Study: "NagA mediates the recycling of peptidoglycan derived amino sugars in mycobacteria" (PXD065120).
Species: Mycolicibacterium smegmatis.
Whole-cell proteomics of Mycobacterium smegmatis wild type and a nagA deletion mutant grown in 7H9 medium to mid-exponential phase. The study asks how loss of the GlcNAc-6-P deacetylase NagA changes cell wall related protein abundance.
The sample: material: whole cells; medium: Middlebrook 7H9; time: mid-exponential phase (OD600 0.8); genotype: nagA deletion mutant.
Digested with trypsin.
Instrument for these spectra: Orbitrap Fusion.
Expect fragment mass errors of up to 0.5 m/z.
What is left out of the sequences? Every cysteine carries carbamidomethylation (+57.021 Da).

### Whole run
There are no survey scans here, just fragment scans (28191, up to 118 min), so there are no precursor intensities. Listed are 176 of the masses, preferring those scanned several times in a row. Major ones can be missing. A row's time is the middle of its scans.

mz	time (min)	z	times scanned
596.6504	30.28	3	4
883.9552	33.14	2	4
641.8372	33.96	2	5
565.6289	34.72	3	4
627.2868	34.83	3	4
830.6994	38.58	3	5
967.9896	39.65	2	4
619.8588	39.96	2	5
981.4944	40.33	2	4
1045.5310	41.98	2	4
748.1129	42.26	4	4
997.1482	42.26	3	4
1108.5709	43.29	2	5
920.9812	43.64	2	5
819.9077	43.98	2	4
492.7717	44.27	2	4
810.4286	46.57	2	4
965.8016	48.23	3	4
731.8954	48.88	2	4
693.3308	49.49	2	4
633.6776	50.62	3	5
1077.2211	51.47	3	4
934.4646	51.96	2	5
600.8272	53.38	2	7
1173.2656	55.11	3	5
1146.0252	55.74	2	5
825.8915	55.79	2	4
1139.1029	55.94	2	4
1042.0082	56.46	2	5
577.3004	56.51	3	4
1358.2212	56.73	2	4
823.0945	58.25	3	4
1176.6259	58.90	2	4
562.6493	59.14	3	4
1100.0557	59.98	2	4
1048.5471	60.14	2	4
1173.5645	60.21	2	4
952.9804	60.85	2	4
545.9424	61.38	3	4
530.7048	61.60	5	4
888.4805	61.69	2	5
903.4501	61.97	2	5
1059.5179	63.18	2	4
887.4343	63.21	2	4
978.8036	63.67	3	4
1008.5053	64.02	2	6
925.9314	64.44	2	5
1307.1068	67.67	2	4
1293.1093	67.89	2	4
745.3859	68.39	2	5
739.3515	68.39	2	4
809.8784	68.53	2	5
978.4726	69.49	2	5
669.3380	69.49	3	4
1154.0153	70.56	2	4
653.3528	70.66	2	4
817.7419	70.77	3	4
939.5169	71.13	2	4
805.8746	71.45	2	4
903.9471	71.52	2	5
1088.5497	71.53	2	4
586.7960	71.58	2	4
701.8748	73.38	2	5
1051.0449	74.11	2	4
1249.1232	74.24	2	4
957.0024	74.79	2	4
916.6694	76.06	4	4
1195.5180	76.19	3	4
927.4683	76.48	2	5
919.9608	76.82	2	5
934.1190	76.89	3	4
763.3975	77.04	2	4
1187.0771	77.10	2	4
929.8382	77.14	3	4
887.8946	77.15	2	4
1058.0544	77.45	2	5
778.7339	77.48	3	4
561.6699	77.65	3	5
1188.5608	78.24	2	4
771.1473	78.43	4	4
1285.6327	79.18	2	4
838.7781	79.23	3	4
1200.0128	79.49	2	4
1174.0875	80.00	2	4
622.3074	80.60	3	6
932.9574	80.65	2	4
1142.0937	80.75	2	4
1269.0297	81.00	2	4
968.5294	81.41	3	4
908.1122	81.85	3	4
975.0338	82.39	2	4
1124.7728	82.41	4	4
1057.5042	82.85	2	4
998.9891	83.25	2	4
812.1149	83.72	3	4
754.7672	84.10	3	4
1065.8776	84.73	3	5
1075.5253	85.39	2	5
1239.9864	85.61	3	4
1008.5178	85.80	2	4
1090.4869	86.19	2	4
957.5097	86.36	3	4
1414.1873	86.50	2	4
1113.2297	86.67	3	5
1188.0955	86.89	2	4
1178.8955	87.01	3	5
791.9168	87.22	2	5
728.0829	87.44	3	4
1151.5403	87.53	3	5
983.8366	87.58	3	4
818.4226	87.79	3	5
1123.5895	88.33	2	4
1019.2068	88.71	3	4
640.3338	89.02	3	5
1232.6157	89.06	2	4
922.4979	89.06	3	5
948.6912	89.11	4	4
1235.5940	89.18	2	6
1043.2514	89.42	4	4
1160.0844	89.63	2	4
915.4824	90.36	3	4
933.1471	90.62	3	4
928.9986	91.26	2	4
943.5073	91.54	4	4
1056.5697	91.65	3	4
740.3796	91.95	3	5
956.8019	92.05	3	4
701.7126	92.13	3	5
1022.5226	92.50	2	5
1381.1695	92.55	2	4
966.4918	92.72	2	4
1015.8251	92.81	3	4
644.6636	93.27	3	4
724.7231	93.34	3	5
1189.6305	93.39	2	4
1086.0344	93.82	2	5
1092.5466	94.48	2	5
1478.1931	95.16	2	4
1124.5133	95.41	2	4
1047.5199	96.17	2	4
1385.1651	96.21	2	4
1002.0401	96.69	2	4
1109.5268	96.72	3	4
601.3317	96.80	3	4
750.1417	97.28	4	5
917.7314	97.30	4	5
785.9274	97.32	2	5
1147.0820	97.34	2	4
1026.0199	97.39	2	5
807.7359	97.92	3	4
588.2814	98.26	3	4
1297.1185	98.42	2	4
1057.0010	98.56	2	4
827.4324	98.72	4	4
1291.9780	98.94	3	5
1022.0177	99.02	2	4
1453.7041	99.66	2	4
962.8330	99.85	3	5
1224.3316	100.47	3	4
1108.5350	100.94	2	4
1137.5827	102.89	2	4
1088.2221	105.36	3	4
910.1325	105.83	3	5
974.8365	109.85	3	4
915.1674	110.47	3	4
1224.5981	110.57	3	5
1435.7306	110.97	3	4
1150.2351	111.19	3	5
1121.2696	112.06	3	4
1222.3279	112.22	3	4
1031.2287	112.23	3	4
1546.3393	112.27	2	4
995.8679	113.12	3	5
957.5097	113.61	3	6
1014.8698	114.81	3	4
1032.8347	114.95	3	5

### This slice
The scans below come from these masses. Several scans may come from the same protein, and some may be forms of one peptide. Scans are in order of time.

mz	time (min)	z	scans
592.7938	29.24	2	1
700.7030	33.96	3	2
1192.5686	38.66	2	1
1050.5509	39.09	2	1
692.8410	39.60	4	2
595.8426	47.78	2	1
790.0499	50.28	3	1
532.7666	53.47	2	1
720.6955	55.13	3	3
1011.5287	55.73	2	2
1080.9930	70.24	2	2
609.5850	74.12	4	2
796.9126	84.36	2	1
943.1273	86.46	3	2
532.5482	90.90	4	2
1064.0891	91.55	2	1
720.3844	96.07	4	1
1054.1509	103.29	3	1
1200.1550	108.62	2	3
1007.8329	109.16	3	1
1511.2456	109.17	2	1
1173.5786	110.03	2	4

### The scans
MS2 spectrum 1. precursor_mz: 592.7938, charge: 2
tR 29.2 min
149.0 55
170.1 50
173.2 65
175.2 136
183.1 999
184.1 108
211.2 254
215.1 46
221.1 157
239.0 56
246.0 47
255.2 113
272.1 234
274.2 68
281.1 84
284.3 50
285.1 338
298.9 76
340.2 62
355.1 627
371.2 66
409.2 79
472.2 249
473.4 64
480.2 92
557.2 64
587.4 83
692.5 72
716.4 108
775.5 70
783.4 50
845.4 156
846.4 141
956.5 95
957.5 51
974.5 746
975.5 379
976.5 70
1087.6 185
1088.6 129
Matched peaks: 175.2 y1; 183.1 a2; 211.2 b2; 255.2 y2-NH3; 272.1 y2; 340.2 b3; 371.2 y3; 472.2 y4; 473.4 y4+i; 587.4 y5; 716.4 y6; 845.4 y7; 956.5 y8-H2O; 974.5 y8; 975.5 y8+i; 1087.6 y9; 1088.6 y9+i
Sequence: PIEEEDTVPR (confidence 99%)

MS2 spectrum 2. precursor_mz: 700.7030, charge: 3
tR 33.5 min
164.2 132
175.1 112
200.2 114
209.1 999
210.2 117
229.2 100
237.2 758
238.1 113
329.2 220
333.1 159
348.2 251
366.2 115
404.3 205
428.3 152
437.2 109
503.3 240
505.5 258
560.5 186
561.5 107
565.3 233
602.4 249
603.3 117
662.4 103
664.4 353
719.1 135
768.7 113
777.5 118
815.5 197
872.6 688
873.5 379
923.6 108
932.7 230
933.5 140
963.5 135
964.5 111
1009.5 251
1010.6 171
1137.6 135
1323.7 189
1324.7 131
Matched peaks: 175.1 y1; 209.1 a2; 237.2 b2; 333.1 y3; 348.2 b3-H2O; 366.2 b3; 404.3 y4; 437.2 b4; 503.3 y5; 505.5 y10^2; 560.5 y11-H2O^2 or b16-H2O^3; 565.3 b5; 602.4 y6; 603.3 y6+i; 662.4 y13^2; 664.4 b6; 719.1 y14^2; 768.7 y15^2; 777.5 b7; 815.5 y8; 872.6 y9; 873.5 y9+i; 923.6 y18-H2O^2; 932.7 y18^2; 963.5 b9 or b19^2; 1009.5 y10; 1010.6 y10+i; 1137.6 y11; 1323.7 y13; 1324.7 y13+i
Sequence: HVEAQVIADQHGNVVVAGTR (confidence 99%)

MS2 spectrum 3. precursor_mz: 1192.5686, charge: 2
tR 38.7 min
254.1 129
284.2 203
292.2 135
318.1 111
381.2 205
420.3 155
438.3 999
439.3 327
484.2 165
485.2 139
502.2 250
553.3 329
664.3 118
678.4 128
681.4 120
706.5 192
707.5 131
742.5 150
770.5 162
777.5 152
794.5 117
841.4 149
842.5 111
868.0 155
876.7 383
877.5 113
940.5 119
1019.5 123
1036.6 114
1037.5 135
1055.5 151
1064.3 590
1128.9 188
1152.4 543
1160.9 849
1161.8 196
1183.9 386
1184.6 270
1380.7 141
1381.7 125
Matched peaks: 284.2 y2; 318.1 b3; 381.2 y3; 420.3 y4-H2O; 438.3 y4; 439.3 y4+i; 502.2 b5-H2O; 553.3 y5; 664.3 y6-NH3; 681.4 y6; 742.5 a7; 770.5 b7; 777.5 y7-NH3; 794.5 y7; 841.4 b8; 876.7 y15^2; 1019.5 y9-NH3; 1036.6 y9; 1183.9 precursor-H2O^2; 1380.7 y12; 1381.7 y12+i
Sequence: GLM(+15.99)TTIHAYTQDQNLQDGPHK (confidence 99%)

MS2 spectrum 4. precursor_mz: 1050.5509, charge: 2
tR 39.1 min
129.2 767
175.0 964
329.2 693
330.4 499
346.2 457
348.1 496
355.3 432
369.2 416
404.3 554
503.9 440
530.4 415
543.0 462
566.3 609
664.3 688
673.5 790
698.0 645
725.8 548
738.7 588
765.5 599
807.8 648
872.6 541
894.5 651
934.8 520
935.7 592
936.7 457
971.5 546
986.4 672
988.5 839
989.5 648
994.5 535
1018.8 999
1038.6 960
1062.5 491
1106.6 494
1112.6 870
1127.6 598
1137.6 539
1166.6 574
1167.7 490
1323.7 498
Same neutral mass as scan 2, in a different charge state, but 6 min later. Shared peaks include scan 2's b6, y1, y4, y9, y11 and y13.
Matched peaks: 175.0 y1; 348.1 b3-H2O; 404.3 y4; 664.3 b6; 872.6 y9; 1137.6 y11; 1323.7 y13
Sequence: HVEAQVIADQHGNVVVAGTR (confidence 90%)

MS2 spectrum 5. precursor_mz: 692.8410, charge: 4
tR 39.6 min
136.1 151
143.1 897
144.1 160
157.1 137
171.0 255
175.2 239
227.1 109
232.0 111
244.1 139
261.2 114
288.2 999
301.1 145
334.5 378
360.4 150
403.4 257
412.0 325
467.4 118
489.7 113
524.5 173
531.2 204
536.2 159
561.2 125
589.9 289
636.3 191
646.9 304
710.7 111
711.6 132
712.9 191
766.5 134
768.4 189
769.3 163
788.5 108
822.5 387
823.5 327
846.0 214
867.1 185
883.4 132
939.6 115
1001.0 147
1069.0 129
Matched peaks: 136.1 immonium Y; 143.1 a2; 157.1 y1-H2O; 171.0 b2; 175.2 y1; 288.2 y2; 403.4 y3; 412.0 y7^2; 531.2 y4; 589.9 y10^2; 646.9 y11^2; 710.7 y12^2; 712.9 y18^3; 768.4 y13^2; 822.5 y7; 867.1 y22^3; 1069.0 y18^2
Sequence: GLM(+15.99)TTIHAYTQDQNLQDGPHKDLR (confidence 99%)

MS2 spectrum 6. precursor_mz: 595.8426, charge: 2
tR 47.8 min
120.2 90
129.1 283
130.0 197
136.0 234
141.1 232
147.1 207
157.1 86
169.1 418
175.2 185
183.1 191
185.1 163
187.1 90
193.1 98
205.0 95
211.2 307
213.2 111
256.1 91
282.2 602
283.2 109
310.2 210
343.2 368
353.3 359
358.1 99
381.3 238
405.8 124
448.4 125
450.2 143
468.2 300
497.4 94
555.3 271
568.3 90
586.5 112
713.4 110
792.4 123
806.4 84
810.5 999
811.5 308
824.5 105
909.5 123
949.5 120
Matched peaks: 129.1 y1-H2O; 141.1 a2; 147.1 y1; 169.1 b2; 282.2 b3; 343.2 y3; 353.3 a4; 381.3 b4; 405.8 y8^2; 555.3 y5; 713.4 y7; 810.5 y8; 811.5 y8+i; 909.5 y9
Sequence: APLVPGTPDPVK (confidence 99%)

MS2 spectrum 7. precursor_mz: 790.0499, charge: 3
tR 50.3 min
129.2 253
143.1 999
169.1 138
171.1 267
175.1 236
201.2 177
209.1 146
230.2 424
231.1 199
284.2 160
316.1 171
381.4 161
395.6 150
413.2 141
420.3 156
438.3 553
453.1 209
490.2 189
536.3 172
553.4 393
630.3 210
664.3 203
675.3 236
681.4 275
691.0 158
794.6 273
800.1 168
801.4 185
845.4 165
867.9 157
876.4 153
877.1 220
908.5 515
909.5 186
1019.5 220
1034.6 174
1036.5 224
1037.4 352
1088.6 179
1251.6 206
Against scan 3, this peptide measures about 15.99 Da lighter. The peaks in common include that scan's y2, y3, y4, y5, y6, y7, y9 and y15^2.
Matched peaks: 129.2 y1-H2O; 143.1 a2; 171.1 b2; 284.2 y2; 381.4 y3; 413.2 b8^2; 420.3 y4-H2O; 438.3 y4; 536.3 y5-NH3 or b10-H2O^2; 553.4 y5; 664.3 y6-NH3; 681.4 y6; 691.0 y12^2; 794.6 y7; 876.4 y15^2; 908.5 y8; 909.5 y8+i; 1019.5 y9-NH3; 1036.5 y9
Sequence: GLMTTIHAYTQDQNLQDGPHK (confidence 99%)

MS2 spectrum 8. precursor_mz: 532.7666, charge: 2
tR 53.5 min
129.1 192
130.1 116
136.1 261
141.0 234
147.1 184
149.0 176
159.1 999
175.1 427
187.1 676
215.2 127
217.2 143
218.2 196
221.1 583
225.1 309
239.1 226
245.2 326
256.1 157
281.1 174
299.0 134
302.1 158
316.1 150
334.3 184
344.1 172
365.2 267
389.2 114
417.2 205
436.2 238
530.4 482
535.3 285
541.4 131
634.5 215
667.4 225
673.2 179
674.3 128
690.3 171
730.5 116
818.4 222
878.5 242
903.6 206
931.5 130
Matched peaks: 129.1 y1-H2O; 147.1 y1; 159.1 a2; 187.1 b2; 218.2 y2; 302.1 b3; 365.2 y3; 436.2 y4; 530.4 b5; 535.3 y5; 634.5 y6; 878.5 y8; 931.5 y9-H2O
Sequence: DADEVVAFAK (confidence 99%)

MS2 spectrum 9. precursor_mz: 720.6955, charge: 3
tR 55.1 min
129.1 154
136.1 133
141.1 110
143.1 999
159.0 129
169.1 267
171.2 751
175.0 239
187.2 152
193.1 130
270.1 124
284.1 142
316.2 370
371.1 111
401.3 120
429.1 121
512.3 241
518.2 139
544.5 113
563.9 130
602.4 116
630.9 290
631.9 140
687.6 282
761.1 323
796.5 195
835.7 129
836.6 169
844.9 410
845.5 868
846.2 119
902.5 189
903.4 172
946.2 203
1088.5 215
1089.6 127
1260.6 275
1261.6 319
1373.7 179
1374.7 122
Matched peaks: 143.1 a2; 171.2 b2; 175.0 y1; 270.1 b3; 512.3 y4; 563.9 y15^3; 602.4 y10^2; 630.9 y11^2; 687.6 y12^2; 761.1 y13^2; 796.5 y14^2; 844.9 y15^2; 902.5 y7; 946.2 y17^2; 1088.5 y9; 1089.6 y9+i; 1260.6 y11; 1373.7 y12; 1374.7 y12+i
Sequence: AVVSDPAFIGDGEKFDVHTR (confidence 99%)

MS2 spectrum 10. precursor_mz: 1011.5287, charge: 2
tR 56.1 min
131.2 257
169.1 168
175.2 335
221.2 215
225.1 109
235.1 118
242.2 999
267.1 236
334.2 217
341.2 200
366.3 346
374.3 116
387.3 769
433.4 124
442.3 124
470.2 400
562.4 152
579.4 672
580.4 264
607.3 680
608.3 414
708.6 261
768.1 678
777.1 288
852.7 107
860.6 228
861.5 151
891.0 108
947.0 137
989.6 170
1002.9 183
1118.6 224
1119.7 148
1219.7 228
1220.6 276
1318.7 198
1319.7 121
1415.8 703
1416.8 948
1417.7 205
Matched peaks: 175.2 y1; 225.1 b2-NH3; 242.2 b2; 341.2 b3; 387.3 y3; 442.3 a4; 470.2 b4; 579.4 a5; 607.3 b5; 708.6 y13^2; 768.1 y14-H2O^2; 777.1 y14^2; 860.6 y8; 861.5 y8+i; 891.0 y16^2; 989.6 y9; 1002.9 precursor-H2O^2; 1118.6 y10; 1119.7 y10+i; 1219.7 y11; 1318.7 y12; 1319.7 y12+i; 1415.8 y13
Sequence: LQVEHPVTEETSGIDLVR (confidence 99%)

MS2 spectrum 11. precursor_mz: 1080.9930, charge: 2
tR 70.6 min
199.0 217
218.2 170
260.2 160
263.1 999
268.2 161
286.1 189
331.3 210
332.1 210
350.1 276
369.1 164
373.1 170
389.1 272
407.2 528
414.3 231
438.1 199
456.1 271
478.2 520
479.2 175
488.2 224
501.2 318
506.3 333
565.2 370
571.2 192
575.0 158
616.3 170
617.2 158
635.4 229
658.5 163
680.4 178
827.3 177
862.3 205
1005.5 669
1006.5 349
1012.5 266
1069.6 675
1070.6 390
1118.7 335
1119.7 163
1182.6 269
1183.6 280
Matched peaks: 218.2 y2; 263.1 b2; 331.3 y3; 332.1 b3-H2O; 350.1 b3; 389.1 b4-H2O; 407.2 b4; 478.2 y4; 479.2 y4+i; 488.2 b5-H2O; 506.3 b5; 565.2 y5; 635.4 b6; 680.4 y6; 827.3 y7; 862.3 b9-H2O; 1012.5 y9; 1069.6 y10; 1070.6 y10+i; 1182.6 y11
Sequence: M(+15.99)DSGVETGSVIGGQFDSM(+15.99)LAK (confidence 99%)

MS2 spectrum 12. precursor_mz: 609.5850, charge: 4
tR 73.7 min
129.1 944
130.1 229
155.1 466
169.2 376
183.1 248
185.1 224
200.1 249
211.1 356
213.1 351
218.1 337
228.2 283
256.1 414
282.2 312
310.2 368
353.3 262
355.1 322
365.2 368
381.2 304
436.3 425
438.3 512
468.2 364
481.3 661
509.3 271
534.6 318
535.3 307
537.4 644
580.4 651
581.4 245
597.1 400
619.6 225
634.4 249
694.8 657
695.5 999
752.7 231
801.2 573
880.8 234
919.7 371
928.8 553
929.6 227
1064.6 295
Against scan 8, the neutral mass is about 1370.79 Da heavier. The peaks in common include that scan's y2, y3, y4, y5 and y6.
Matched peaks: 129.1 y1-H2O; 183.1 b2-NH3 or y3^2; 185.1 b4^2; 200.1 b2; 218.1 y2; 365.2 y3; 436.3 y4; 481.3 b5; 534.6 y15^3; 535.3 y5; 580.4 b6; 581.4 b6+i; 619.6 y18^3; 634.4 y6; 694.8 y13^2; 752.7 y14^2; 801.2 y15^2; 928.8 y18^2; 1064.6 y10
Sequence: AKAPLVPGTPDPVKDADEVVAFAK (confidence 99%)

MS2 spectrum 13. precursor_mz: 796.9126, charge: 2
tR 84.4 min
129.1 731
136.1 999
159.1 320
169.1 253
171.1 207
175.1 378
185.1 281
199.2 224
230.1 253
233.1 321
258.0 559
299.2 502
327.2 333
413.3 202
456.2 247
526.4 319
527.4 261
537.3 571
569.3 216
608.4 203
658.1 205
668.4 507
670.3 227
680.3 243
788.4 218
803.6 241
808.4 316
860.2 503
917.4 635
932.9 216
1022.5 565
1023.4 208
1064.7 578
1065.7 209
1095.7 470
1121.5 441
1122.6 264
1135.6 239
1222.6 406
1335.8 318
Matched peaks: 175.1 y1; 230.1 a2; 258.0 b2; 327.2 y3-H2O; 658.1 b6-H2O; 668.4 y14^2; 670.3 y7-H2O; 860.2 y9; 917.4 y10; 1064.7 y11; 1065.7 y11+i; 1135.6 y12; 1222.6 y13; 1335.8 y14
Sequence: WALSAFGTASAANLGR (confidence 90%)

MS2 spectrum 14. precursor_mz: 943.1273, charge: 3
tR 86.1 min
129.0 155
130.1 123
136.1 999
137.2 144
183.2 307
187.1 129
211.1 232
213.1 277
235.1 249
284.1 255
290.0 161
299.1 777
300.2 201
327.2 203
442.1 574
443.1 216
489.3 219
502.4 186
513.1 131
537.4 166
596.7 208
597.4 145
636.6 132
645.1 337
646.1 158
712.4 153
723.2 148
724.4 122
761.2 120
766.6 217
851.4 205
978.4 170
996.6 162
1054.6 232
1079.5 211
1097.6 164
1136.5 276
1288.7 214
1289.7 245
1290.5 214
Matched peaks: 136.1 immonium Y; 299.1 a2; 327.2 b2; 442.1 b3; 443.1 b3+i; 489.3 y5; 502.4 y14^3; 513.1 b4; 645.1 y12^2; 723.2 b6; 978.4 b9-H2O; 996.6 b9; 1054.6 y10; 1288.7 y12
Sequence: YYDAPIVSSDIVTDPHSSLYDAGLTK (confidence 90%)

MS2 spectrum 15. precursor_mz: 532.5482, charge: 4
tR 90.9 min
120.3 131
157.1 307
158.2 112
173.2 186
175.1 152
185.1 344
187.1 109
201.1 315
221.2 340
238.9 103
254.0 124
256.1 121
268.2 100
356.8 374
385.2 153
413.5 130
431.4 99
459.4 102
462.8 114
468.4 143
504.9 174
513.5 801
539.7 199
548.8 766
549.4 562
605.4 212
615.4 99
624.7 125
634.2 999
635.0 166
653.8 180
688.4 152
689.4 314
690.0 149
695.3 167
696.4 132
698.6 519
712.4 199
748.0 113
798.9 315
Matched peaks: none
Sequence: no peptide assigned

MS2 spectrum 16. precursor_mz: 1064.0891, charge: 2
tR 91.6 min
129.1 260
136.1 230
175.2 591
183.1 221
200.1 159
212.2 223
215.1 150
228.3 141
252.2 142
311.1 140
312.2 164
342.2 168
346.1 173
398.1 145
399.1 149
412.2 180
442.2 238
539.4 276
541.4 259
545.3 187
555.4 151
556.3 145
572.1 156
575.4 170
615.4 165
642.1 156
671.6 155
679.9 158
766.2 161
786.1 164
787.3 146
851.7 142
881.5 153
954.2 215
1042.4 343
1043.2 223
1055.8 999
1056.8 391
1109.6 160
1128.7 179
Matched peaks: 129.1 a1; 175.2 y1; 200.1 a2; 228.3 b2; 312.2 y2; 412.2 b4; 442.2 y3-NH3; 539.4 y4-NH3; 541.4 b5
Sequence: RALAEFTVEGLATVIPFHR (confidence 90%)

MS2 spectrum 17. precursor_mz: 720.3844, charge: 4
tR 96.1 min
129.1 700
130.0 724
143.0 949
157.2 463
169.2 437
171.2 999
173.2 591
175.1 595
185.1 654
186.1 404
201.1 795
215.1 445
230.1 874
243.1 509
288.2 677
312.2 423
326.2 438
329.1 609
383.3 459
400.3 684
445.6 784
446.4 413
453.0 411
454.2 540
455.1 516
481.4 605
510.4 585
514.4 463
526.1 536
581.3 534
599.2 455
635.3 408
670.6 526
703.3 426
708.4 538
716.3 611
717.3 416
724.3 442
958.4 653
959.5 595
Matched peaks: 173.2 a2; 201.1 b2; 230.1 a3; 510.4 y4; 581.3 y5; 716.3 b7; 958.4 b9
Sequence: AEGKNTDIEIVAVNDLTDNATLAHLLK (confidence 90%)

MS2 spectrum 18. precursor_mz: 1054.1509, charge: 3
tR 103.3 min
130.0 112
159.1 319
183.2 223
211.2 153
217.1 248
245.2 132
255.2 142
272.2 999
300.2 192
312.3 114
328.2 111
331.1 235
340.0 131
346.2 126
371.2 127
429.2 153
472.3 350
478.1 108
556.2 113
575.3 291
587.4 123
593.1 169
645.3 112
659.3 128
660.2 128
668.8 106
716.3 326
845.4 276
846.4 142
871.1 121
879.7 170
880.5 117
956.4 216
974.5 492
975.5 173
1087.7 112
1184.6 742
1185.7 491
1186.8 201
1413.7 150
Relative to scan 1, this peptide measures about 1975.86 Da heavier. The peaks in common include that scan's y2, y3, y4, y5, y6, y8 and y9.
Matched peaks: 159.1 immonium W; 255.2 y2-NH3; 272.2 y2; 300.2 b2; 371.2 y3; 429.2 b3; 472.3 y4; 587.4 y5; 593.1 y10^2; 659.3 b5; 716.3 y6; 845.4 y7 or b6; 871.1 y16-H2O^2; 956.4 y8-H2O; 974.5 y8; 975.5 y8+i; 1087.7 y9; 1184.6 y10; 1185.7 y10+i; 1413.7 y13
Sequence: WIETEWNNTVEPFTGGDPIEEEDTVPR (confidence 99%)

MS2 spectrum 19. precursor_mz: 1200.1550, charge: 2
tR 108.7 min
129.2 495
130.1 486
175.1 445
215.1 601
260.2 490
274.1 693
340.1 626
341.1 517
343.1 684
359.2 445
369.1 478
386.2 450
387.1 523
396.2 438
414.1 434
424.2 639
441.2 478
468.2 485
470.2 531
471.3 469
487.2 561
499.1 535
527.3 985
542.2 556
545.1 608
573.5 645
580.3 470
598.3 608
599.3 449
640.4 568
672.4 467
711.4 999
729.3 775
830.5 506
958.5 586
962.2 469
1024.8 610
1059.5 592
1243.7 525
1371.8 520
Matched peaks: 260.2 y2; 274.1 b3; 359.2 a4; 369.1 b4-H2O; 387.1 b4; 470.2 b5-H2O; 640.4 b7-H2O; 672.4 y6; 711.4 b8-H2O; 729.3 b8; 830.5 y8; 958.5 y9; 1059.5 y10; 1243.7 y12; 1371.8 y14
Sequence: DGTITGLAVEAGAAITQGTVIAEIK (confidence 99%)

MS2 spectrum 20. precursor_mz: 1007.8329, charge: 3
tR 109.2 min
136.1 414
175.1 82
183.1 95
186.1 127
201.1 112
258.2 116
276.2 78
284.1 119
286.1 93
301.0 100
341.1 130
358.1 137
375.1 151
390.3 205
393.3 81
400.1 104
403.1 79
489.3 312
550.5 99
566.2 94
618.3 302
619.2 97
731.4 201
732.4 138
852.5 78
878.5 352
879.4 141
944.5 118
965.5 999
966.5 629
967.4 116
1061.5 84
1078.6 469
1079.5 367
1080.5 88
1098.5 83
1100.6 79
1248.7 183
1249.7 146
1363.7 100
Matched peaks: 136.1 immonium Y; 175.1 y1; 183.1 b2-H2O; 201.1 b2; 258.2 b3 or y2-H2O; 276.2 y2; 390.3 y3; 393.3 a4; 403.1 b4-H2O; 489.3 y4; 566.2 b5-H2O; 618.3 y5; 619.2 y5+i; 731.4 y6; 852.5 b9-H2O; 878.5 y7; 879.4 y7+i; 965.5 y8; 966.5 y8+i; 1061.5 y9-NH3; 1078.6 y9; 1079.5 y9+i; 1098.5 b11; 1248.7 y11; 1249.7 y11+i; 1363.7 y12
Sequence: EAGYYGAGTVEYLVGQDGLISFLEVNTR (confidence 99%)

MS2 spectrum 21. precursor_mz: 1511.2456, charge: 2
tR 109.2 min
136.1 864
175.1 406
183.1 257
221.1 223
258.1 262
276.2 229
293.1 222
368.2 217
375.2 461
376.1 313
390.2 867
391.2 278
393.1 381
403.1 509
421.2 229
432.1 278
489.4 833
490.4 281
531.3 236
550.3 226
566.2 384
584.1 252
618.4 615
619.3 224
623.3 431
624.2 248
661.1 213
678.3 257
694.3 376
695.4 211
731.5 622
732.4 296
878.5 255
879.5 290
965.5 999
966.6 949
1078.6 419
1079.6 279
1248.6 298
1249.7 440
Same neutral mass as scan 20, at another charge and at about the same time. Shared peaks include scan 20's y3, y4, y5, y6, y7, y8, y9 and y11.
Matched peaks: 136.1 immonium Y; 175.1 y1; 183.1 b2-H2O; 258.1 b3; 276.2 y2; 390.2 y3; 391.2 y3+i; 393.1 a4; 403.1 b4-H2O; 421.2 b4; 489.4 y4; 490.4 y4+i; 566.2 b5-H2O; 584.1 b5; 618.4 y5; 619.3 y5+i; 623.3 b6-H2O; 694.3 b7-H2O; 695.4 b7-H2O+i; 731.5 y6; 732.4 y6+i; 878.5 y7; 965.5 y8; 1078.6 y9; 1079.6 y9+i; 1248.6 y11
Sequence: EAGYYGAGTVEYLVGQDGLISFLEVNTR (confidence 90%)

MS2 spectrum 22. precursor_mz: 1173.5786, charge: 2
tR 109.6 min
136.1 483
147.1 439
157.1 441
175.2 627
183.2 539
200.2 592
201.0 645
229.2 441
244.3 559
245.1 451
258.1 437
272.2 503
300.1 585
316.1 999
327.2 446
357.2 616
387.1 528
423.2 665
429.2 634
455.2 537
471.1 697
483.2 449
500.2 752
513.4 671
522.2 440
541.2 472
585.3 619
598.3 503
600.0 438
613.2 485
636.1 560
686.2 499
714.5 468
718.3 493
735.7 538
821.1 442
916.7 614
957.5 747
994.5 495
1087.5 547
Matched peaks: 136.1 immonium Y; 147.1 y1; 157.1 a2; 272.2 a3; 300.1 b3; 423.2 y3; 429.2 b4; 500.2 b5; 522.2 y4; 718.3 b7
Sequence: LADEAFALGGQTSAESYLVFEK (confidence 90%)

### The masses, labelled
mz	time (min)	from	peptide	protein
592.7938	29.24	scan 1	PIEEEDTVPR	accA3
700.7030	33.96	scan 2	HVEAQVIADQHGNVVVAGTR	accA3
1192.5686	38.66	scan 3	GLM(+15.99)TTIHAYTQDQNLQDGPHK	gapA
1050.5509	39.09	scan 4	HVEAQVIADQHGNVVVAGTR	accA3
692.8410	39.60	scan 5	GLM(+15.99)TTIHAYTQDQNLQDGPHKDLR	gapA
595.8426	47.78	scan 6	APLVPGTPDPVK	accA3
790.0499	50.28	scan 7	GLMTTIHAYTQDQNLQDGPHK	gapA
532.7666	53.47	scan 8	DADEVVAFAK	accA3
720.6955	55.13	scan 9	AVVSDPAFIGDGEKFDVHTR	accA3
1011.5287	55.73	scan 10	LQVEHPVTEETSGIDLVR	accA3
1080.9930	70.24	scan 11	M(+15.99)DSGVETGSVIGGQFDSM(+15.99)LAK	accA3
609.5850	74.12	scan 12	AKAPLVPGTPDPVKDADEVVAFAK	accA3
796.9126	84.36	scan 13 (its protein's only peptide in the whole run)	WALSAFGTASAANLGR	Long-chain acyl-CoA synthase (I7G3K0) (rests on one peptide)
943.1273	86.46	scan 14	YYDAPIVSSDIVTDPHSSLYDAGLTK	gapA
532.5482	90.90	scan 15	unknown	-
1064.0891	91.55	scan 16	RALAEFTVEGLATVIPFHR	accA3
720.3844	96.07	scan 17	AEGKNTDIEIVAVNDLTDNATLAHLLK	gapA
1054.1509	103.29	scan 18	WIETEWNNTVEPFTGGDPIEEEDTVPR	accA3
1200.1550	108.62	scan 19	DGTITGLAVEAGAAITQGTVIAEIK	accA3
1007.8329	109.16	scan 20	EAGYYGAGTVEYLVGQDGLISFLEVNTR	accA3
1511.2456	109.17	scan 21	EAGYYGAGTVEYLVGQDGLISFLEVNTR	accA3
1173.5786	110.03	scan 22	LADEAFALGGQTSAESYLVFEK	accA3

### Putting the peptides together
- Scans 1, 2, 4, 6, 8, 9, 10, 11, 12, 16, 18, 19, 20, 21 and 22: 13 peptides of Biotin-dependent acyl-coenzyme A carboxylase alpha3 subunit (accA3, I7G6G9). These scans cover residues 51-72, 133-156, 215-234, 272-317, 374-394, 411-476 and 574-598 of its 598 residues.
- Scans 3, 5, 7, 14 and 17: 4 peptides of Glyceraldehyde-3-phosphate dehydrogenase (gapA, A0QWW2). These scans cover residues 26-52, 180-203 and 282-307 of its 340 residues.